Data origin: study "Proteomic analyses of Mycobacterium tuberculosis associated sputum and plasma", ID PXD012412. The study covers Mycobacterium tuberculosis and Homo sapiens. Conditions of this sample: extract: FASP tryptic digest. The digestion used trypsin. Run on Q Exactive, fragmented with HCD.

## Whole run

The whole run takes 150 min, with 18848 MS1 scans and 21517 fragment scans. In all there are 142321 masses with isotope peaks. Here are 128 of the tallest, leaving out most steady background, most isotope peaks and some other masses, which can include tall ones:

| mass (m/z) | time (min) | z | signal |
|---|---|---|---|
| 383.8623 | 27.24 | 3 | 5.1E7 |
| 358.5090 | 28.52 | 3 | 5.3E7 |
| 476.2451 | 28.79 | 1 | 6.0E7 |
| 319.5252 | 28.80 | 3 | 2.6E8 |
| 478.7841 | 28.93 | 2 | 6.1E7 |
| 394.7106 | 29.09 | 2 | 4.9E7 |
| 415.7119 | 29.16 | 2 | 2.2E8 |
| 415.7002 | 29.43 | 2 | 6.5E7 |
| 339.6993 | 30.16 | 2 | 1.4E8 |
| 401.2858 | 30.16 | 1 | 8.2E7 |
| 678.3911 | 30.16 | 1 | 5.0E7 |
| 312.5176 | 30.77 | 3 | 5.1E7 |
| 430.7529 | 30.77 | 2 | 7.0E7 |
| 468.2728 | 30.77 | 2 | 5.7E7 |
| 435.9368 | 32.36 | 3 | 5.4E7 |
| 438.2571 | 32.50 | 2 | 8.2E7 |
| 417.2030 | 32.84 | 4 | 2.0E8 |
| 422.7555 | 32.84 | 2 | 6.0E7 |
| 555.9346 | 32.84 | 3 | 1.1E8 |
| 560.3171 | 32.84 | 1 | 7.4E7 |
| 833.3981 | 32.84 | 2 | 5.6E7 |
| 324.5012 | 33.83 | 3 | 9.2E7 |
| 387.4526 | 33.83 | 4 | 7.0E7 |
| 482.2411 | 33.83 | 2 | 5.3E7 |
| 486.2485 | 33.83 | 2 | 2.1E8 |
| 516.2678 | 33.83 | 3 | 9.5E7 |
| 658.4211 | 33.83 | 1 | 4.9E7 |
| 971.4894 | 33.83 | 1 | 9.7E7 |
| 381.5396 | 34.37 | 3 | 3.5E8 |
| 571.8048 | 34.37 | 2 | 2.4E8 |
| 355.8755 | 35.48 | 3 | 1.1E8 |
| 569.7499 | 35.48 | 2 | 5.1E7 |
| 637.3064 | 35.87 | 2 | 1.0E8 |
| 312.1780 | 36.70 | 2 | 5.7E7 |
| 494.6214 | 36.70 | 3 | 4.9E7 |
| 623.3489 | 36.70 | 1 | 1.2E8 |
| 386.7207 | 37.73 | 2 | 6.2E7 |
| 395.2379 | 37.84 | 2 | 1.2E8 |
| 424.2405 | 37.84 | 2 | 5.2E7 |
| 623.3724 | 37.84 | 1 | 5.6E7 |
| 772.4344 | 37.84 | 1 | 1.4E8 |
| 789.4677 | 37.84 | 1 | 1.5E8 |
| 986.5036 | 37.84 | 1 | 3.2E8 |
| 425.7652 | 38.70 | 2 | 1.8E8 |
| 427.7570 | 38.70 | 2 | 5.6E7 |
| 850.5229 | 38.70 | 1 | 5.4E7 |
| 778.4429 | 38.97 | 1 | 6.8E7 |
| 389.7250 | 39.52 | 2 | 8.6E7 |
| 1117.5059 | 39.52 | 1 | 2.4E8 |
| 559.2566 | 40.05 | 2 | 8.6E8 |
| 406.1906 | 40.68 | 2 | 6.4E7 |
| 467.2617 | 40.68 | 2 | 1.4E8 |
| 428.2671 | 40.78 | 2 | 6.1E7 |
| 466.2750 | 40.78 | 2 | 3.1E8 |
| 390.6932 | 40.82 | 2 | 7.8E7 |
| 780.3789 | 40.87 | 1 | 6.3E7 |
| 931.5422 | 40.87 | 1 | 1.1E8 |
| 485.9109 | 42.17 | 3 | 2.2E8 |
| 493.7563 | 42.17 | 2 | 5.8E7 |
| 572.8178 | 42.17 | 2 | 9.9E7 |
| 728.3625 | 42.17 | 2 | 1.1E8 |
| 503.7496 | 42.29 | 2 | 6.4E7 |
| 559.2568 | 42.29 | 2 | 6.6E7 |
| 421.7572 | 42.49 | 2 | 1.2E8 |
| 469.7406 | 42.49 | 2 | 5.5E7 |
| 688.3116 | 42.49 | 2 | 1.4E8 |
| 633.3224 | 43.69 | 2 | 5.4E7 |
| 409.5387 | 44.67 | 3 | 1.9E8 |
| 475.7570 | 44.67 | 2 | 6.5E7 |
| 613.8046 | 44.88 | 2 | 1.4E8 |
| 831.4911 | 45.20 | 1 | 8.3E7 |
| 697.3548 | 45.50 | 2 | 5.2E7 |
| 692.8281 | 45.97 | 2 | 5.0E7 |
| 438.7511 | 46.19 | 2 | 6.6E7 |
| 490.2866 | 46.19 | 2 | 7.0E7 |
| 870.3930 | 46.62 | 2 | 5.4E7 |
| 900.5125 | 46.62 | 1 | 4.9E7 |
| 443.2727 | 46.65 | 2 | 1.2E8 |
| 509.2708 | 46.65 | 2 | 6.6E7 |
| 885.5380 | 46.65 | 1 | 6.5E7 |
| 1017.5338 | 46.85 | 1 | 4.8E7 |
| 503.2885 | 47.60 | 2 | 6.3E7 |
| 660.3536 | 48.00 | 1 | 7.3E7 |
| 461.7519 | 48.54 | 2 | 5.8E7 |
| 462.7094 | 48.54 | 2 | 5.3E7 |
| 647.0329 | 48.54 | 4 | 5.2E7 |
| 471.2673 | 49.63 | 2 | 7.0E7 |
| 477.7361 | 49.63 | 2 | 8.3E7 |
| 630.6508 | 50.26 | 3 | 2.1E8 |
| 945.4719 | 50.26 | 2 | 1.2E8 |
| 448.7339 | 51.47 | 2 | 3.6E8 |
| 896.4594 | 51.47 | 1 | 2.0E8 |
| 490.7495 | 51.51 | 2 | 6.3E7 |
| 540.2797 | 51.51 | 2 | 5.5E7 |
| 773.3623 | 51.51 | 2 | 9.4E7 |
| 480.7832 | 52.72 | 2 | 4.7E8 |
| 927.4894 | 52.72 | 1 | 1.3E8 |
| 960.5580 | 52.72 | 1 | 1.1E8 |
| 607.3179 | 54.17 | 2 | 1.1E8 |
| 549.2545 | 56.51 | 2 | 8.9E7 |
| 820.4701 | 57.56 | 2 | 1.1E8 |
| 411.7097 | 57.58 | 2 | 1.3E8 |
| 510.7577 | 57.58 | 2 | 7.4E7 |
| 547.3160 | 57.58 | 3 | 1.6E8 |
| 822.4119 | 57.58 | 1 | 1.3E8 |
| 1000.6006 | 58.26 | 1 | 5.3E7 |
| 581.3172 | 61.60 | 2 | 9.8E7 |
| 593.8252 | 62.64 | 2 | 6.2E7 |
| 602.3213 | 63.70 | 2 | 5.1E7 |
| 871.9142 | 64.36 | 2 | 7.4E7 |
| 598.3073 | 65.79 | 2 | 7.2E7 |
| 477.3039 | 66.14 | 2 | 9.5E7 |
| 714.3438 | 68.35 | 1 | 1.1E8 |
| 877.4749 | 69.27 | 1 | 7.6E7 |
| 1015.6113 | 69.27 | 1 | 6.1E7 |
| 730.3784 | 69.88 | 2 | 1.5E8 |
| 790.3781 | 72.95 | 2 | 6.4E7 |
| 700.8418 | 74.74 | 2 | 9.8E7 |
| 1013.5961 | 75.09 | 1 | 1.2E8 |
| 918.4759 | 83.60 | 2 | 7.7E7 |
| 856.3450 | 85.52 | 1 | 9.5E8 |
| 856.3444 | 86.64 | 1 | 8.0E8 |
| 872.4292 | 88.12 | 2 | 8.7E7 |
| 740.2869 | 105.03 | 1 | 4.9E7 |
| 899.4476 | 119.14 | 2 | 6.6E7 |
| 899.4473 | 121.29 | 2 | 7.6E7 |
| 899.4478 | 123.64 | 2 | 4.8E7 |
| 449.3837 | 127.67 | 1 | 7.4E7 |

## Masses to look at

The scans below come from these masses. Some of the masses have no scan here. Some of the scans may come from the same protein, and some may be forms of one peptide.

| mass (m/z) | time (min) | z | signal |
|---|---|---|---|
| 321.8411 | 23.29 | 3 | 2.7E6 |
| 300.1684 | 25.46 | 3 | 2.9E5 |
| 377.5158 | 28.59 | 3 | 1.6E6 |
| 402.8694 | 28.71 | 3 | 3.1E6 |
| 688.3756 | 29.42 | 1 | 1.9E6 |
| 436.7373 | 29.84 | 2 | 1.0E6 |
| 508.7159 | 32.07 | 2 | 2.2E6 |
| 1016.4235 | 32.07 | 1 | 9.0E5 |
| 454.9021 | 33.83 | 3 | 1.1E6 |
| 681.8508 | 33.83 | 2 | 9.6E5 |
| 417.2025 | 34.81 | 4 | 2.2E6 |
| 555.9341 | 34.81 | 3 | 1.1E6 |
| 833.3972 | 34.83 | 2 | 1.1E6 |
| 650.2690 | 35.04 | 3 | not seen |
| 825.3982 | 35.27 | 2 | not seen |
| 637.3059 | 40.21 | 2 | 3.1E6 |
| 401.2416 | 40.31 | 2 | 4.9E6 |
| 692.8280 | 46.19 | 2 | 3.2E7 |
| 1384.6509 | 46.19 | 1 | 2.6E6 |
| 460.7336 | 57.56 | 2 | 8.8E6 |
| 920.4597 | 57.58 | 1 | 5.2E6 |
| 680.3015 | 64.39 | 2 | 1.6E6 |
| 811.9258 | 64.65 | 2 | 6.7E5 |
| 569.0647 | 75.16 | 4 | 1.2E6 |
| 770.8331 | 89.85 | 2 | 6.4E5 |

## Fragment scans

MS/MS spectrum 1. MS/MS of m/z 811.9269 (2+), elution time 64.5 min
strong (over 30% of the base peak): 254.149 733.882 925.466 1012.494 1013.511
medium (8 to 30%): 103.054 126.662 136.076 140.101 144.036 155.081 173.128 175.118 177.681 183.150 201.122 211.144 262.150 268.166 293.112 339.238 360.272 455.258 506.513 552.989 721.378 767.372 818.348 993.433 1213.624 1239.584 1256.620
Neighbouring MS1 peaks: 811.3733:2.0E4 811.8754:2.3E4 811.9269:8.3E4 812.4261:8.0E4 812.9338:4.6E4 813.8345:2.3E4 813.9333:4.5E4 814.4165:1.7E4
Match: LPGVSRSGFSSVSVSR at M+1, probability 0.80; anything else, probability 0.20
From: Keratin, type II cytoskeletal 6A (KRT6A, P02538) (or a close relative), a common contaminant, if the peptide is right
Matched peaks: 175.118 (y(1)); 183.150 (a(2)); 211.144 (b(2)); 254.149 (PGV internal); 262.150 (y(2)); 268.166 (b(3)); 721.378 (y(7)); 925.466 (y(9)); 1012.494 (y(10))

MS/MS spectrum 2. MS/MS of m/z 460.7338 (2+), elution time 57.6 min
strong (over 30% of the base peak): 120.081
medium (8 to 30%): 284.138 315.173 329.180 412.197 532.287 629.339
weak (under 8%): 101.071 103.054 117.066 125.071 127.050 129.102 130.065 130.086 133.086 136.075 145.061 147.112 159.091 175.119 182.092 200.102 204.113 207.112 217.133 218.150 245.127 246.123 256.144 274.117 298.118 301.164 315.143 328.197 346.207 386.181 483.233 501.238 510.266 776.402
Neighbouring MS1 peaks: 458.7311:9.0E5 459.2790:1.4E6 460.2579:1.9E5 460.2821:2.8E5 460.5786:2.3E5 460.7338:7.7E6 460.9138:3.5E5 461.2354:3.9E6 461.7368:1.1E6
Match: GSFPWQAK, probability 0.99
From: Haptoglobin (HP, P00738) (or a close relative)
Matched peaks: 101.071 (Imm-Q); 117.066 (a(2)); 120.081 (Imm-F); 127.050 (b(2)-H2O); 129.102 (y(1)-H2O); 130.086 (y(1)-NH3); 145.061 (b(2)); 147.112 (y(1)); 159.091 (Imm-W); 200.102 (QA internal); 217.133 (FP-CO internal); 218.150 (y(2)); 245.127 (FP internal); 256.144 (PW-CO internal); 274.117 (b(3)-H2O); 284.138 (PW internal); 315.143 (WQ internal); 315.173 (y(5) 2+); 328.197 (y(3)-H2O); 329.180 (y(3)-NH3); 346.207 (y(3)); 386.181 (WQA internal); 412.197 (PWQ internal); 483.233 (PWQA internal); 532.287 (y(4)); 629.339 (y(5)); 776.402 (y(6))

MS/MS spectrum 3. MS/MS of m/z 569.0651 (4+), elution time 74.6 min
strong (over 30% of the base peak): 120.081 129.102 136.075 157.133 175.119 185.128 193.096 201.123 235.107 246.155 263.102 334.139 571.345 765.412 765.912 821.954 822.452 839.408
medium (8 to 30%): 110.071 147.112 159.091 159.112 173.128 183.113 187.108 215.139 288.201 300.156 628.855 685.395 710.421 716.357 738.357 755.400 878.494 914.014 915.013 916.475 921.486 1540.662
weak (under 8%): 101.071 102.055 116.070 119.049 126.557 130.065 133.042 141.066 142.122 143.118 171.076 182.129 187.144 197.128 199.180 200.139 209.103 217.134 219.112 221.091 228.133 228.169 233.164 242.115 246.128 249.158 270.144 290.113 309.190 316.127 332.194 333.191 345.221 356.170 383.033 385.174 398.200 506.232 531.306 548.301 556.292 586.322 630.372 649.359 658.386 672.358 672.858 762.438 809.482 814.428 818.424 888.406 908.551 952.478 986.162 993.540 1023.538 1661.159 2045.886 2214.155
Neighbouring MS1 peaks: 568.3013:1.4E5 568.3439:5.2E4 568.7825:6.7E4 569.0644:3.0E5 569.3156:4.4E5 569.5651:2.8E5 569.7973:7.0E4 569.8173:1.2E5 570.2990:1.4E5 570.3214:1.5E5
Match: LADFALLC[Carbamidomethyl]LDGKRKPVTEAR, probability 0.99
From: Lactotransferrin (LTF, P02788)
Matched peaks: 102.055 (Imm-E); 120.081 (Imm-F); 133.042 (Imm-C(cam)); 157.133 (a(2)); 175.119 (y(1)); 185.128 (b(2)); 246.155 (y(2)); 300.156 (b(3)); 332.194 (FAL internal); 334.139 (ADF internal); 548.301 (y(14) 3+); 571.345 (y(10) 2+); 628.855 (y(11) 2+); 672.358 (y(6)); 685.395 (y(12) 2+); 765.412 (y(13) 2+); 765.912 (y(13) 2+ 13C); 821.954 (y(14) 2+); 822.452 (y(14) 2+ 13C); 878.494 (y(15) 2+); 914.014 (y(16) 2+)

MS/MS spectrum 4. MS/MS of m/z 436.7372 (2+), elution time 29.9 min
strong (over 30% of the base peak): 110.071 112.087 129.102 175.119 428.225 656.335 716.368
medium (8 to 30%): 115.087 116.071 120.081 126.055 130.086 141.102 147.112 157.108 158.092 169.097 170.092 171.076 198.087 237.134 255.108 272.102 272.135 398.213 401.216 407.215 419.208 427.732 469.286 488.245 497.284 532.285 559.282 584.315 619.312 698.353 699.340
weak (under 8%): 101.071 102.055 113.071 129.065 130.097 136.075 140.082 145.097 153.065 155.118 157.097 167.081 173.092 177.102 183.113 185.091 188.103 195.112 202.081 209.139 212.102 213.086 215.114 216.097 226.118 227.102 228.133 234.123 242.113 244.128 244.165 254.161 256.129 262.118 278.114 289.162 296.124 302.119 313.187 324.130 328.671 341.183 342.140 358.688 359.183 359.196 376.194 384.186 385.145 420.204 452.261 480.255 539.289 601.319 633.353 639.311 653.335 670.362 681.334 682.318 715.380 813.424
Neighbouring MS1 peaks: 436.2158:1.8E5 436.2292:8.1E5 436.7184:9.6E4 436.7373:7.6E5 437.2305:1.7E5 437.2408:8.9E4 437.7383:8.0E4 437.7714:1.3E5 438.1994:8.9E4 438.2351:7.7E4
Match: RPSGVSNR, probability 0.99
From: Immunoglobulin lambda variable 2-23 (IGLV2-23, P01705) (or a close relative)
Matched peaks: 112.087 (Imm-R-NH3); 157.108 (y(1)-H2O); 158.092 (y(1)-NH3); 175.119 (y(1)); 226.118 (SGV-H2O internal); 237.134 (b(2)-NH3); 242.113 (PSG internal); 244.128 (SGV internal); 254.161 (b(2)); 272.135 (y(2)-NH3); 289.162 (y(2)); 341.183 (PSGV internal); 358.688 (y(7) 2+); 376.194 (y(3)); 398.213 (b(4)); 427.732 (prec-H2O 2+); 428.225 (prec-NH3 2+); 469.286 (a(5)); 480.255 (b(5)-NH3); 497.284 (b(5)); 532.285 (y(5)); 584.315 (b(6)); 619.312 (y(6)); 670.362 (a(7)); 681.334 (b(7)-NH3); 698.353 (b(7)); 699.340 (y(7)-NH3); 716.368 (y(7))

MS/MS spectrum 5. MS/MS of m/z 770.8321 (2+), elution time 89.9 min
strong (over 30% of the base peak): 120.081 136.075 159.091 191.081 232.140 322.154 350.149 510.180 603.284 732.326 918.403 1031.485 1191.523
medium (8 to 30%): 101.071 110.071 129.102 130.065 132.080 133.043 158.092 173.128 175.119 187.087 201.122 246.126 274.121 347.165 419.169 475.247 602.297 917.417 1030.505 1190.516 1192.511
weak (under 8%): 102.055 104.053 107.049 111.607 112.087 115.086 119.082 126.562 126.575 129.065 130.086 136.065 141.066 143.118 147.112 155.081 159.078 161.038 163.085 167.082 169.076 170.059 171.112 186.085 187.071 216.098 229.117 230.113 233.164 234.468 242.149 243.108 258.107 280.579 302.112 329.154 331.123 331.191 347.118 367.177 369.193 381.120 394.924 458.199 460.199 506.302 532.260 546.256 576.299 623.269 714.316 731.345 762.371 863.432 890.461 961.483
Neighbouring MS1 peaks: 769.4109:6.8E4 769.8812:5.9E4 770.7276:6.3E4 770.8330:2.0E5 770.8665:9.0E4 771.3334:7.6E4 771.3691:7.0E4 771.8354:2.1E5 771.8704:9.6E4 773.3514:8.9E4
Match: no reliable match

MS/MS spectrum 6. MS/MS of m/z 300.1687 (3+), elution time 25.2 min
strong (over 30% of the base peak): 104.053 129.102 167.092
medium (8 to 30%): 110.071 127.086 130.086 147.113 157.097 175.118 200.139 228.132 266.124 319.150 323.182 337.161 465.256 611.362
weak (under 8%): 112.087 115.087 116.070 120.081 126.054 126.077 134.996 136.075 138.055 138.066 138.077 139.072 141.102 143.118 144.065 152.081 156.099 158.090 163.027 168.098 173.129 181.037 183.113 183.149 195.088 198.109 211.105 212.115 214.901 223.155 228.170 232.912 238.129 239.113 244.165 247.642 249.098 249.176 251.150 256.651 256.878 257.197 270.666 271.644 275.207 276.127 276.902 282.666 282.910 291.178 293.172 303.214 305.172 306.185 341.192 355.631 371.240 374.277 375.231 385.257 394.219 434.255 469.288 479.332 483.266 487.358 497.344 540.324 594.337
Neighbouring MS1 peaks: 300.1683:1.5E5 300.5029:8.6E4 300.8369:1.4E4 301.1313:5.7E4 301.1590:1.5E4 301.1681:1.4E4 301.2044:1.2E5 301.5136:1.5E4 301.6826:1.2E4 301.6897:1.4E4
Match: MGVAAH[Carbamidomethyl]KK, probability 0.75; anything else, probability 0.25
From: Protein S100-A8 (S100A8, P05109), if the peptide is right
Matched peaks: 104.053 (Imm-M); 110.071 (Imm-H); 129.102 (y(1)-H2O); 130.086 (y(1)-NH3); 147.113 (y(1)); 228.132 (GVA internal); 257.197 (y(2)-H2O); 270.666 (y(4) 2+); 275.207 (y(2)); 306.185 (y(5) 2+); 337.161 (AAH[Carbamidomethyl] internal); 394.219 (AH[Carbamidomethyl]K internal); 465.256 (AAH[Carbamidomethyl]K internal); 469.288 (y(3)); 540.324 (y(4)); 594.337 (y(5)-NH3); 611.362 (y(5))

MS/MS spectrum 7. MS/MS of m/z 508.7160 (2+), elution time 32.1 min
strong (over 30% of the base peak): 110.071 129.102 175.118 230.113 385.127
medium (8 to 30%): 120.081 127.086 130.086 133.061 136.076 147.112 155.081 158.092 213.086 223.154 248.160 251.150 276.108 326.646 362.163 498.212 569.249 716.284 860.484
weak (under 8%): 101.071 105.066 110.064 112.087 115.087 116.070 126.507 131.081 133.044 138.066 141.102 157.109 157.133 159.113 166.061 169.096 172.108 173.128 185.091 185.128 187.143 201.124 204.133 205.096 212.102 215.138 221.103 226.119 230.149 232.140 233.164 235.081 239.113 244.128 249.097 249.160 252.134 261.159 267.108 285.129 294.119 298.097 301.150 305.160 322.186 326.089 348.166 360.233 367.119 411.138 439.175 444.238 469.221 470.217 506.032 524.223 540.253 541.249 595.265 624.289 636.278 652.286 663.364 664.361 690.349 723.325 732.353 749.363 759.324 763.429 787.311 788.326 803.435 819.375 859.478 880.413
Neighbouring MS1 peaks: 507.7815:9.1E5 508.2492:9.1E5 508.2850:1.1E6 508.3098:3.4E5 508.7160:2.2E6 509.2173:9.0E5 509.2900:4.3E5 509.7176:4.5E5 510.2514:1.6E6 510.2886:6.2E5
Match: SC[Carbamidomethyl]HLAM[Oxidation]APN, probability 0.99
From: Lactotransferrin (LTF, P02788)
Matched peaks: 110.071 (Imm-H); 133.044 (Imm-C(cam)); 133.061 (y(1)); 212.102 (y(2)-H2O); 213.086 (y(2)-NH3); 230.113 (y(2)); 285.129 (b(5) 2+); 301.150 (y(3)); 322.186 (HLA internal); 367.119 (b(3)-H2O); 385.127 (b(3)); 469.221 (HLAM[Oxidation] internal); 470.217 (a(4)); 498.212 (b(4)); 569.249 (b(5)); 652.286 (b(6)-CH4SO); 716.284 (b(6)); 723.325 (b(7)-CH4SO)

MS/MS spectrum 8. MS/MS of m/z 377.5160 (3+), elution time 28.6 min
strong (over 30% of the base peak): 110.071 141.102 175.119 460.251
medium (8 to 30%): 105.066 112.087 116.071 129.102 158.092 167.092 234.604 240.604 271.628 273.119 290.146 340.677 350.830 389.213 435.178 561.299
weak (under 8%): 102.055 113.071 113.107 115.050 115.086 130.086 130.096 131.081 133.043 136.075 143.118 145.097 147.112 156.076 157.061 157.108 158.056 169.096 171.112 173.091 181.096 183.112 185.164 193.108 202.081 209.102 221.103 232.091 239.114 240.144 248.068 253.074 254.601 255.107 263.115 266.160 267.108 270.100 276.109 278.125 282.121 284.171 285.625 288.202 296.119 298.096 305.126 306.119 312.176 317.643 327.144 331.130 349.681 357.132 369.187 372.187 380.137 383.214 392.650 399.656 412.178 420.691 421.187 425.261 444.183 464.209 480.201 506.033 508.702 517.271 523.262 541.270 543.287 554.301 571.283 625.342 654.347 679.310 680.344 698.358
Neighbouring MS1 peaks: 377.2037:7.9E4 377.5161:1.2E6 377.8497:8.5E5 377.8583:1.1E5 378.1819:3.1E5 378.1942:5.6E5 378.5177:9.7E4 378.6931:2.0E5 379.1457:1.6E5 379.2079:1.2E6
Match: no peptide assigned

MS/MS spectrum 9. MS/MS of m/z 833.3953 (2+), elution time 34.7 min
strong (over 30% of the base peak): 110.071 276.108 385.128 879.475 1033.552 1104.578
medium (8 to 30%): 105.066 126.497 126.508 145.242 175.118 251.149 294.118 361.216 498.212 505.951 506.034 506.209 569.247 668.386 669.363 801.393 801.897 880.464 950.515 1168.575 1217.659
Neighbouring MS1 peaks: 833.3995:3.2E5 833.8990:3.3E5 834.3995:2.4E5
Against scan 7, the neutral mass is about 649.36 Da heavier. The peaks in common include that scan's b(3), b(4) and b(5). Shifted by that mass: that scan's y(2) to 879.475 (y(8) here), y(3) to 950.515 (y(9) here).
Match: SC[Carbamidomethyl]HLAM[Oxidation]APNHAVVSR, probability 0.99
From: Lactotransferrin (LTF, P02788)
Matched peaks: 110.071 (Imm-H); 175.118 (y(1)); 251.149 (HL internal); 361.216 (y(3)); 385.128 (b(3)); 498.212 (b(4)); 569.247 (b(5)); 668.386 (y(6)); 801.393 (prec-CH4SO 2+); 801.897 (prec-CH4SO 2+ 13C); 879.475 (y(8)); 950.515 (y(9)); 1033.552 (y(10)-CH4SO); 1104.578 (y(11)-CH4SO); 1168.575 (y(11))

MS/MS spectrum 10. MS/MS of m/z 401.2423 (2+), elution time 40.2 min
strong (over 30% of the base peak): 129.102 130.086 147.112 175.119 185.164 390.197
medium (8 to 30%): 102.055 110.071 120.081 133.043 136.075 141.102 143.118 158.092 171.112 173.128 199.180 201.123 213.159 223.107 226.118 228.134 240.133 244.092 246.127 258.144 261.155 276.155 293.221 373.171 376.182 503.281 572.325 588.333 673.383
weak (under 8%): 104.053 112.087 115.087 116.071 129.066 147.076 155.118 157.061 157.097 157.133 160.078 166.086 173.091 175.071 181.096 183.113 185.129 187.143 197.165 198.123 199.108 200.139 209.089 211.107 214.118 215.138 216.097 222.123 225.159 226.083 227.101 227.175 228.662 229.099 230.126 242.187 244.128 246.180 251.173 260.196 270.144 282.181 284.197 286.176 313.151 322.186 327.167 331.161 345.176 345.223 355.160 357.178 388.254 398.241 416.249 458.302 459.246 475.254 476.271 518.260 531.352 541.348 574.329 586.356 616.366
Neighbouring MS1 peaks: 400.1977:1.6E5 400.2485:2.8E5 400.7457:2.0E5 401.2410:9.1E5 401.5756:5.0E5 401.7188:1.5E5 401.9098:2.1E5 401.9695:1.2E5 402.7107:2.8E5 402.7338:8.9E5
Match: KLGIENK, probability 0.99
From: Dynein axonemal heavy chain 10 (DNAH10, Q8IVF4)
Matched peaks: 102.055 (Imm-E); 129.102 (y(1)-H2O); 130.086 (y(1)-NH3); 147.112 (y(1)); 225.159 (b(2)-NH3); 242.187 (b(2)); 244.128 (y(2)-NH3); 261.155 (y(2)); 282.181 (b(3)-NH3); 284.197 (LGI internal); 357.178 (IEN internal); 373.171 (y(3)-NH3); 390.197 (y(3)); 503.281 (y(4)); 673.383 (y(6))

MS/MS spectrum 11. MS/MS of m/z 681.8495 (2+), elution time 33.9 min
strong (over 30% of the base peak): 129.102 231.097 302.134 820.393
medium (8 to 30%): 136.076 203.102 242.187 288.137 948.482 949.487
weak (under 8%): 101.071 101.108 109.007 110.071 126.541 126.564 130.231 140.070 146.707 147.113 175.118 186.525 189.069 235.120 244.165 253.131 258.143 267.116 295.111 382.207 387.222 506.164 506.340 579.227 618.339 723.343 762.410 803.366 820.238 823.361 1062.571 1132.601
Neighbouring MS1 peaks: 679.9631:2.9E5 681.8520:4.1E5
Match: TEALKPYSSGGPR, probability 0.98
From: Glucose-6-phosphate isomerase (GPI, P06744)
Matched peaks: 101.108 (Imm-K); 136.076 (Imm-Y); 175.118 (y(1)); 203.102 (a(2)); 231.097 (b(2)); 242.187 (LK internal); 302.134 (b(3)); 723.343 (y(7)); 803.366 (y(8)-NH3); 820.393 (y(8)); 948.482 (y(9)); 949.487 (y(9) 13C); 1132.601 (y(11))

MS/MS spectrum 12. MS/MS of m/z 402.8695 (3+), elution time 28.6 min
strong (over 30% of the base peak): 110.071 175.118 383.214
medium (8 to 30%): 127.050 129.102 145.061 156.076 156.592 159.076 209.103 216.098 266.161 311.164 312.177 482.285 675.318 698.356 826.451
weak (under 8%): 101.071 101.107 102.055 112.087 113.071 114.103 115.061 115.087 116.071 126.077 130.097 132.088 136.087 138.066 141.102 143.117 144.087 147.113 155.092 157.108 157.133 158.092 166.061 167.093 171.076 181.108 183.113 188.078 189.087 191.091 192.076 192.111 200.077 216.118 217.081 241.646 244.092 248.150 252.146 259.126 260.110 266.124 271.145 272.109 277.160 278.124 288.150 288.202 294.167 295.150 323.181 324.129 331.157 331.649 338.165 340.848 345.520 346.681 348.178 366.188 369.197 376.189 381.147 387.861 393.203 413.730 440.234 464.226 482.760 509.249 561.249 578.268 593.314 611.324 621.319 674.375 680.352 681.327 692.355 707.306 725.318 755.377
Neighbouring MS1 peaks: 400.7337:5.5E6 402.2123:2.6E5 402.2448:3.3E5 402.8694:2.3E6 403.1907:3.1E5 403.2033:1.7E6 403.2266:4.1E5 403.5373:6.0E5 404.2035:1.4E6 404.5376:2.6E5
Match: [Carbamidomethyl]-DAHKSEVAHR, probability 0.60; DAH[Carbamidomethyl]KSEVAHR, probability 0.10; anything else, probability 0.30
The fragments leave the site open.
From: Albumin (ALB, P02768), if the peptide is right
Matched peaks (top candidate): 101.107 (Imm-K); 102.055 (Imm-E); 110.071 (Imm-H); 112.087 (Imm-R-NH3); 145.061 (a(1)); 156.592 (y(2) 2+); 157.108 (y(1)-H2O); 158.092 (y(1)-NH3); 175.118 (y(1)); 181.108 (AH-CO internal); 189.087 (SE-CO internal); 192.111 (y(3) 2+); 209.103 (AH internal); 216.098 (a(2)); 217.081 (SE internal); 241.646 (y(4) 2+); 244.092 (b(2)); 266.161 (HK internal); 294.167 (y(2)-H2O); 295.150 (y(2)-NH3); 312.177 (y(2)); 345.520 (y(9) 3+); 366.188 (y(3)-NH3); 381.147 (b(3)); 383.214 (y(3)); 413.730 (y(7) 2+); 482.285 (y(4)); 509.249 (b(4)); 578.268 (b(5)-H2O); 593.314 (y(5)-H2O); 611.324 (y(5)); 680.352 (y(6)-H2O); 681.327 (y(6)-NH3); 698.356 (y(6)); 707.306 (b(6)-H2O); 725.318 (b(6)); 826.451 (y(7))

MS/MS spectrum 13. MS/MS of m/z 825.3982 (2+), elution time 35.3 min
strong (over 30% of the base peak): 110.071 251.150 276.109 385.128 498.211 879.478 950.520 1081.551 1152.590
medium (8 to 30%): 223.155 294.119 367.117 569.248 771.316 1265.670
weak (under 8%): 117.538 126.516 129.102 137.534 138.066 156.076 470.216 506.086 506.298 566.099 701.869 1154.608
Compared with scan 9, the neutral mass is about 15.99 Da lighter. The peaks in common include that scan's b(3), b(4), b(5), y(8) and y(9). Moved by the same mass: that scan's y(11) to 1152.590.
Match: SC[Carbamidomethyl]HLAMAPNHAVVSR, probability 0.90
From: Lactotransferrin (LTF, P02788)
Matched peaks: 110.071 (Imm-H); 223.155 (HL-CO internal); 251.150 (HL internal); 367.117 (b(3)-H2O); 385.128 (b(3)); 470.216 (a(4)); 498.211 (b(4)); 569.248 (b(5)); 701.869 (y(13) 2+); 771.316 (b(7)); 879.478 (y(8)); 950.520 (y(9)); 1081.551 (y(10)); 1152.590 (y(11)); 1265.670 (y(12))

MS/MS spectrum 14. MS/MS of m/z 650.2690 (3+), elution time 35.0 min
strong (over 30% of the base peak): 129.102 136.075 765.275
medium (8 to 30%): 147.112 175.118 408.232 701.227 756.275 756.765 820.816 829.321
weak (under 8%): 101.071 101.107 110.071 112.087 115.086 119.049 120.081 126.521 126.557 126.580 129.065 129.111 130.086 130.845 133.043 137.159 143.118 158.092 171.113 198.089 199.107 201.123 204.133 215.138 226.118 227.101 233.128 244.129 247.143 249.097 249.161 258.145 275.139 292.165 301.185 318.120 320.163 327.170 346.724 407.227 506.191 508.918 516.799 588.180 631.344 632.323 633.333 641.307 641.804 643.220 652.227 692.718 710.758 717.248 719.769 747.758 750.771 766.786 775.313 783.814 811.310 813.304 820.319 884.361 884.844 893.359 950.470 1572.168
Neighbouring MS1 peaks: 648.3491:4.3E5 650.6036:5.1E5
Match: YKKPEC[Carbamidomethyl]QSDWQC[Carbamidomethyl]PGK and a calcium ion in place of two protons (+37.947 Da), position not fixed by the fragments, probability 0.90
From: Antileukoproteinase (SLPI, P03973)
Matched peaks: 101.071 (Imm-Q); 101.107 (Imm-K); 129.102 (y(1)-H2O); 130.086 (y(1)-NH3); 133.043 (Imm-C(cam)); 136.075 (Imm-Y); 147.112 (y(1)); 204.133 (y(2)); 275.139 (b(2)-NH3); 292.165 (b(2)); 301.185 (y(3)); 643.220 (y(10)-H2O 2+); 652.227 (y(10) 2+); 756.275 (y(12)-H2O 2+); 756.765 (y(12)-NH3 2+); 765.275 (y(12) 2+); 820.319 (y(13)-H2O 2+); 820.816 (y(13)-H2O 2+ 13C); 829.321 (y(13) 2+); 884.361 (y(14)-H2O 2+)

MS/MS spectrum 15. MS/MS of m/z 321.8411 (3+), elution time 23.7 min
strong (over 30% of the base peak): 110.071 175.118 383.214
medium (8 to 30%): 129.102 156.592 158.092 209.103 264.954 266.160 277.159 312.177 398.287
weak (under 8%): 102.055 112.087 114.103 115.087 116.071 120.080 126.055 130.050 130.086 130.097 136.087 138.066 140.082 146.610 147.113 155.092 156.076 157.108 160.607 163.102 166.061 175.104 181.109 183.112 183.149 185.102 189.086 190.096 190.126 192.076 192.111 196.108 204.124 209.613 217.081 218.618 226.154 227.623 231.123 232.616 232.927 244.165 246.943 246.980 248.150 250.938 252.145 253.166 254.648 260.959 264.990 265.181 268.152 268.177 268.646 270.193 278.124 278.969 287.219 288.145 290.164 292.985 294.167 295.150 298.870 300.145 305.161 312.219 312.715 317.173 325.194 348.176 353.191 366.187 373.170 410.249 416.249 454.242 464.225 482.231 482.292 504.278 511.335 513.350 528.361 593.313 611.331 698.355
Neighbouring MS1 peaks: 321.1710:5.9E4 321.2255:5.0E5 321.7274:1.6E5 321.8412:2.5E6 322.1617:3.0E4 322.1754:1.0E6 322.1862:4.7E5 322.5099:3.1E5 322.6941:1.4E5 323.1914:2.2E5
Match: HKSEVAHR, probability 0.98
From: Albumin (ALB, P02768)
Matched peaks: 102.055 (Imm-E); 110.071 (Imm-H); 112.087 (Imm-R-NH3); 156.592 (y(2) 2+); 157.108 (y(1)-H2O); 158.092 (y(1)-NH3); 175.118 (y(1)); 181.109 (AH-CO internal); 189.086 (SE-CO internal); 192.111 (y(3) 2+); 209.103 (AH internal); 217.081 (SE internal); 232.616 (b(4)-H2O 2+); 248.150 (b(2)-H2O); 266.160 (b(2)); 294.167 (y(2)-H2O); 295.150 (y(2)-NH3); 312.177 (y(2)); 325.194 (a(3)); 353.191 (b(3)); 366.187 (y(3)-NH3); 383.214 (y(3)); 454.242 (a(4)); 464.225 (b(4)-H2O); 482.231 (b(4)); 593.313 (y(5)-H2O); 698.355 (y(6))

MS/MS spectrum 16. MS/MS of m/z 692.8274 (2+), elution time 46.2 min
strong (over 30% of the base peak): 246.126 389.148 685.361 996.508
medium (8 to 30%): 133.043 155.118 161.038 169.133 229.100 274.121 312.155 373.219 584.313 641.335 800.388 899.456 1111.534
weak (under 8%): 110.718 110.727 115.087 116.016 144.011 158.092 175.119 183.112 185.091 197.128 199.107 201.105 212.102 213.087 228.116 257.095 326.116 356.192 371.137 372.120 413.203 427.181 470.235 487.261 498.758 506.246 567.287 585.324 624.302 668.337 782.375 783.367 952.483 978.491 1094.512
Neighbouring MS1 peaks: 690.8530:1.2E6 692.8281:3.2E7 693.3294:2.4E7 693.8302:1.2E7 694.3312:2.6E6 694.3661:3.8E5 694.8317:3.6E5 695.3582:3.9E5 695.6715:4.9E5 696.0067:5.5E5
Match: C[Carbamidomethyl]LDPVDTPNPTR, probability 0.99
From: Antileukoproteinase (SLPI, P03973)
Matched peaks: 133.043 (a(1)); 158.092 (y(1)-NH3); 169.133 (PV-CO internal); 175.119 (y(1)); 185.091 (DP-CO internal); 197.128 (PV internal); 199.107 (TP internal); 212.102 (PN internal); 213.087 (DP internal); 246.126 (a(2)); 274.121 (b(2)); 312.155 (DPV internal); 356.192 (y(3)-NH3); 371.137 (b(3)-H2O); 373.219 (y(3)); 389.148 (b(3)); 413.203 (PVDT internal); 427.181 (DPVD internal); 470.235 (y(4)-NH3); 487.261 (y(4)); 498.758 (y(9) 2+); 567.287 (y(5)-NH3); 584.313 (y(5)); 624.302 (PVDTPN internal); 668.337 (y(6)-NH3); 685.361 (y(6)); 782.375 (y(7)-H2O); 783.367 (y(7)-NH3); 800.388 (y(7)); 899.456 (y(8)); 978.491 (y(9)-H2O); 996.508 (y(9)); 1094.512 (y(10)-NH3); 1111.534 (y(10))

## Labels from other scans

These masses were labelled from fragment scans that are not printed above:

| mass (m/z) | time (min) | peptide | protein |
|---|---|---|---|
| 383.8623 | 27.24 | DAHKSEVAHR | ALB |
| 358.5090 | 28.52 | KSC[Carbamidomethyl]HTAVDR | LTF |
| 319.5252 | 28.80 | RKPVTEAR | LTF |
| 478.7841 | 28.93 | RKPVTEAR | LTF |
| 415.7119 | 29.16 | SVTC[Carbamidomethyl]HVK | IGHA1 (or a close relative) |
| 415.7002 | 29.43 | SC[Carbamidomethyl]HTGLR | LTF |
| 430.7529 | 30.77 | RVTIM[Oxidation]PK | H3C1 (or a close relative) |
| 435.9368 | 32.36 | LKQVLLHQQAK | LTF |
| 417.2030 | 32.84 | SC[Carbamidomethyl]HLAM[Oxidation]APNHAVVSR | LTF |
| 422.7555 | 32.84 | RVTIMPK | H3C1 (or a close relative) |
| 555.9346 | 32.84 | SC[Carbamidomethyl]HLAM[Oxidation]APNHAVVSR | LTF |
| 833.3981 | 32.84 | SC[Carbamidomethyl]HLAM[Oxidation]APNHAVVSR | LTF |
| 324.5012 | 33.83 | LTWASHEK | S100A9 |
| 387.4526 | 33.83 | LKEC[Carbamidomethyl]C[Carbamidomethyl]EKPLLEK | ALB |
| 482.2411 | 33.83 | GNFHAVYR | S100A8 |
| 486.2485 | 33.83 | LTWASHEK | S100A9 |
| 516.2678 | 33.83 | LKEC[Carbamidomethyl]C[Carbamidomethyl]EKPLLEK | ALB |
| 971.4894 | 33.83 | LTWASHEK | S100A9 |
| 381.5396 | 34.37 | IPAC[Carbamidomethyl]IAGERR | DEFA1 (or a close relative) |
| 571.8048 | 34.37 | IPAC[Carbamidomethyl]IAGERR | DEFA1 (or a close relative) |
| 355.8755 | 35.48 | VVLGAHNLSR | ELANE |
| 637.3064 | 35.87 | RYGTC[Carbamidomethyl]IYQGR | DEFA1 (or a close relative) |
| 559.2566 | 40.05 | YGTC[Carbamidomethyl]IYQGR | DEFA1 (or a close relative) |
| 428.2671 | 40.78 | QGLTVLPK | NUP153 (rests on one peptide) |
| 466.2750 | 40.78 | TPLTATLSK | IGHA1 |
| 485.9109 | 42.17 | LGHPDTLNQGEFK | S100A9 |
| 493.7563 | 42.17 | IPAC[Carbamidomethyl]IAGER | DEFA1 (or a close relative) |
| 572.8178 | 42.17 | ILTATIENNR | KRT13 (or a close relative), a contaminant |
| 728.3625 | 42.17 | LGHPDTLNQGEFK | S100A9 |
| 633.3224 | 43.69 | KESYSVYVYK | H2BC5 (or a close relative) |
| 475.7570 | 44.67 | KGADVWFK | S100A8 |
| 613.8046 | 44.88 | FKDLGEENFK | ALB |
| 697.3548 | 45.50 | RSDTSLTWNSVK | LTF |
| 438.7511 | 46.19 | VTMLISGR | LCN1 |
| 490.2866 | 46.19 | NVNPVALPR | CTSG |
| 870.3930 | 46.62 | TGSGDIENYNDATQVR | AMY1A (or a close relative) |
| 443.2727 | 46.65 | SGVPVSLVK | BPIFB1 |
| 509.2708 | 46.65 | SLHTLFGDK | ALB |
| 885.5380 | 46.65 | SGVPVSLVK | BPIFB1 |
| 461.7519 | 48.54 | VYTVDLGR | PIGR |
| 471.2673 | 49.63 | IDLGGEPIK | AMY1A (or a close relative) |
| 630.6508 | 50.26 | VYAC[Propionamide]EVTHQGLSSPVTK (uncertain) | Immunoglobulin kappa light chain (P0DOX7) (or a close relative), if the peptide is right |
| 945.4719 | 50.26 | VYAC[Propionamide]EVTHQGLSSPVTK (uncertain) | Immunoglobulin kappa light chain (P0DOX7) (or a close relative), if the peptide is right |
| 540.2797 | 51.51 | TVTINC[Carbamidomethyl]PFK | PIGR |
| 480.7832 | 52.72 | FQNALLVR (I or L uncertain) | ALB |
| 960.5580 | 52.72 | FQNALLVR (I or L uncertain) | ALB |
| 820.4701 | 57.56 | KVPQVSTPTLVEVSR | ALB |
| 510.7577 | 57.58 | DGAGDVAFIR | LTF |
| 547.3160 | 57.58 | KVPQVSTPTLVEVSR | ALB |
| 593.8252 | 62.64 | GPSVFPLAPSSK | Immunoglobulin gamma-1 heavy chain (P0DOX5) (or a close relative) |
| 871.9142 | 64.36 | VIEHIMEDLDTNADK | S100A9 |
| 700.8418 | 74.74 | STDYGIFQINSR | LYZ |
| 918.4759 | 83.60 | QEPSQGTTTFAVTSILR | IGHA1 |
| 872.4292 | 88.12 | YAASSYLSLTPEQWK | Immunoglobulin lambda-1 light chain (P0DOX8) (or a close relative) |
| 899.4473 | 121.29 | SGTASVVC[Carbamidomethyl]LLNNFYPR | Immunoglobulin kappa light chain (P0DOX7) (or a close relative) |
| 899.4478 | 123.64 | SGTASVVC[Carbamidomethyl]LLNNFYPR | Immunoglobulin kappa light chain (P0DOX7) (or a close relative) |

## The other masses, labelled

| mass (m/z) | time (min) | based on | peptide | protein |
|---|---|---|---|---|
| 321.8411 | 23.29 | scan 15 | HKSEVAHR | ALB |
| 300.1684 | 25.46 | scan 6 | MGVAAH[Carbamidomethyl]KK (uncertain) | S100A8, if the peptide is right |
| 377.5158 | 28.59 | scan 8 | unknown | - |
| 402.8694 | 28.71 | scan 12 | [Carbamidomethyl]-DAHKSEVAHR (uncertain) | ALB, if the peptide is right |
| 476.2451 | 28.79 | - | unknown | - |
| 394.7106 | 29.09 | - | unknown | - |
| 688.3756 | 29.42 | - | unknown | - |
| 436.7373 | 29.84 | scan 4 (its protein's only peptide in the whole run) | RPSGVSNR | IGLV2-23 (or a close relative) (rests on one peptide) |
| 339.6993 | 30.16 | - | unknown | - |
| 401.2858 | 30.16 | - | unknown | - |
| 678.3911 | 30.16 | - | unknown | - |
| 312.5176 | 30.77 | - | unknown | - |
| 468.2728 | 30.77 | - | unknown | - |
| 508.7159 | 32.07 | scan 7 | SC[Carbamidomethyl]HLAM[Oxidation]APN | LTF |
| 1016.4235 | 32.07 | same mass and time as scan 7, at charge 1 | SC[Carbamidomethyl]HLAM[Oxidation]APN | LTF |
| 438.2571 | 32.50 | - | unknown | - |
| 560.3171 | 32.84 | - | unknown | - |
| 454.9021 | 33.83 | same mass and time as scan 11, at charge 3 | TEALKPYSSGGPR | GPI |
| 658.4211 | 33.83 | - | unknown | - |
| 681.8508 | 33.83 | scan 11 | TEALKPYSSGGPR | GPI |
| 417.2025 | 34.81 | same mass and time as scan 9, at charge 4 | SC[Carbamidomethyl]HLAM[Oxidation]APNHAVVSR | LTF |
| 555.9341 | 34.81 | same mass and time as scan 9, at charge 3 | SC[Carbamidomethyl]HLAM[Oxidation]APNHAVVSR | LTF |
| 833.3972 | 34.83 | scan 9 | SC[Carbamidomethyl]HLAM[Oxidation]APNHAVVSR | LTF |
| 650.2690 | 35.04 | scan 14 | YKKPEC[Carbamidomethyl]QSDWQC[Carbamidomethyl]PGK with a calcium ion in place of two protons (+37.947 Da); the site is not settled | SLPI |
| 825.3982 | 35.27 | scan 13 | SC[Carbamidomethyl]HLAMAPNHAVVSR | LTF |
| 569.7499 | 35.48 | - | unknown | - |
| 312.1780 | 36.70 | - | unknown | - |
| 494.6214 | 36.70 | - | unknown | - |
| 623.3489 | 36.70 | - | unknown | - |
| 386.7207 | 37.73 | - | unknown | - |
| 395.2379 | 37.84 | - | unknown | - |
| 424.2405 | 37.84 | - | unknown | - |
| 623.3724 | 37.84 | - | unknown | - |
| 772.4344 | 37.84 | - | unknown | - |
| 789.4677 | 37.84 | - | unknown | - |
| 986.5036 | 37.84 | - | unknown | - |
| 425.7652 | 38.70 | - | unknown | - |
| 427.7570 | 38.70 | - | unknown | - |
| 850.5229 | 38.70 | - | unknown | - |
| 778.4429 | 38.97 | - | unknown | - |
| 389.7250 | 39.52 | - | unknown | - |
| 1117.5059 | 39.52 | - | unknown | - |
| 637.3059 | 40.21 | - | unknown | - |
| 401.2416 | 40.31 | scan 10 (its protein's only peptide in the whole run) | KLGIENK | DNAH10 (rests on one peptide) |
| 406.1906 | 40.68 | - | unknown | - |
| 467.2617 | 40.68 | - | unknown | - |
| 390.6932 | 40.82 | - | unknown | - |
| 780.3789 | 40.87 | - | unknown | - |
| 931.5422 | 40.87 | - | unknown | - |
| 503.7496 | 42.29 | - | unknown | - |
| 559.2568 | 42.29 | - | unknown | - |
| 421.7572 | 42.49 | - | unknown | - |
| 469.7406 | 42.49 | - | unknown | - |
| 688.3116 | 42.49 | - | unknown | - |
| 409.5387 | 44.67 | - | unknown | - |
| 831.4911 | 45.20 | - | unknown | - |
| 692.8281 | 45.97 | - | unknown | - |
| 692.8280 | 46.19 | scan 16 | C[Carbamidomethyl]LDPVDTPNPTR | SLPI |
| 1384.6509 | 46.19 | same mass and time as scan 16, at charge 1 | C[Carbamidomethyl]LDPVDTPNPTR | SLPI |
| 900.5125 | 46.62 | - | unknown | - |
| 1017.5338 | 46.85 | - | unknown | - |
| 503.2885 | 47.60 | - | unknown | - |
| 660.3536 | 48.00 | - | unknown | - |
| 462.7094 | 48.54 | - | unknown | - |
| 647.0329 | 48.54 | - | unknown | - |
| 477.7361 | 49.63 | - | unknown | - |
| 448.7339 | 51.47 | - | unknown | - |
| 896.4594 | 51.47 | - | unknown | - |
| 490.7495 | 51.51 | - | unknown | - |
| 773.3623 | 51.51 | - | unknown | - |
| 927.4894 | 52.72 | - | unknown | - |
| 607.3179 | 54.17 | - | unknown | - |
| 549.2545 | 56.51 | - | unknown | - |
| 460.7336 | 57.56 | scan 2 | GSFPWQAK | HP (or a close relative) |
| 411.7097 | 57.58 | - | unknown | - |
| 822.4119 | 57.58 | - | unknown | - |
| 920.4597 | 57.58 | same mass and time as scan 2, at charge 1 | GSFPWQAK | HP (or a close relative) |
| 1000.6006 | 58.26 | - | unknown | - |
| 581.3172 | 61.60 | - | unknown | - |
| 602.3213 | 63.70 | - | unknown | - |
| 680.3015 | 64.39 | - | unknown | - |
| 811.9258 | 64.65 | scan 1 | LPGVSRSGFSSVSVSR at M+1 (uncertain) | KRT6A (or a close relative), a contaminant, if the peptide is right |
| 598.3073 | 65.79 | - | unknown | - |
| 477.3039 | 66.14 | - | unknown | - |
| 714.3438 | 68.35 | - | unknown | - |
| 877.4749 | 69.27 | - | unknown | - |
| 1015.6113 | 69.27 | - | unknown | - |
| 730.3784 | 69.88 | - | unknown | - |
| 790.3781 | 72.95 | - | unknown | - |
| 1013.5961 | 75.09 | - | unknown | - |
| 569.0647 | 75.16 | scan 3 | LADFALLC[Carbamidomethyl]LDGKRKPVTEAR | LTF |
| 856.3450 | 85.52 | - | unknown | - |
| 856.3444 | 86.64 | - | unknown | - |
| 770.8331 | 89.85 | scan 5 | unknown | - |
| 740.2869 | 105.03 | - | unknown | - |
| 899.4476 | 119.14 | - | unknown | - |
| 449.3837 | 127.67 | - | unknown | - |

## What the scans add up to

- Scans 3, 7, 9 and 13: 3 peptides of Lactotransferrin (LTF, P02788). These scans cover residues 587-621 of its 710 residues.
- Scans 14 and 16: 2 peptides of Antileukoproteinase (SLPI, P03973). These scans cover residues 46-60 and 72-83 of its 132 residues.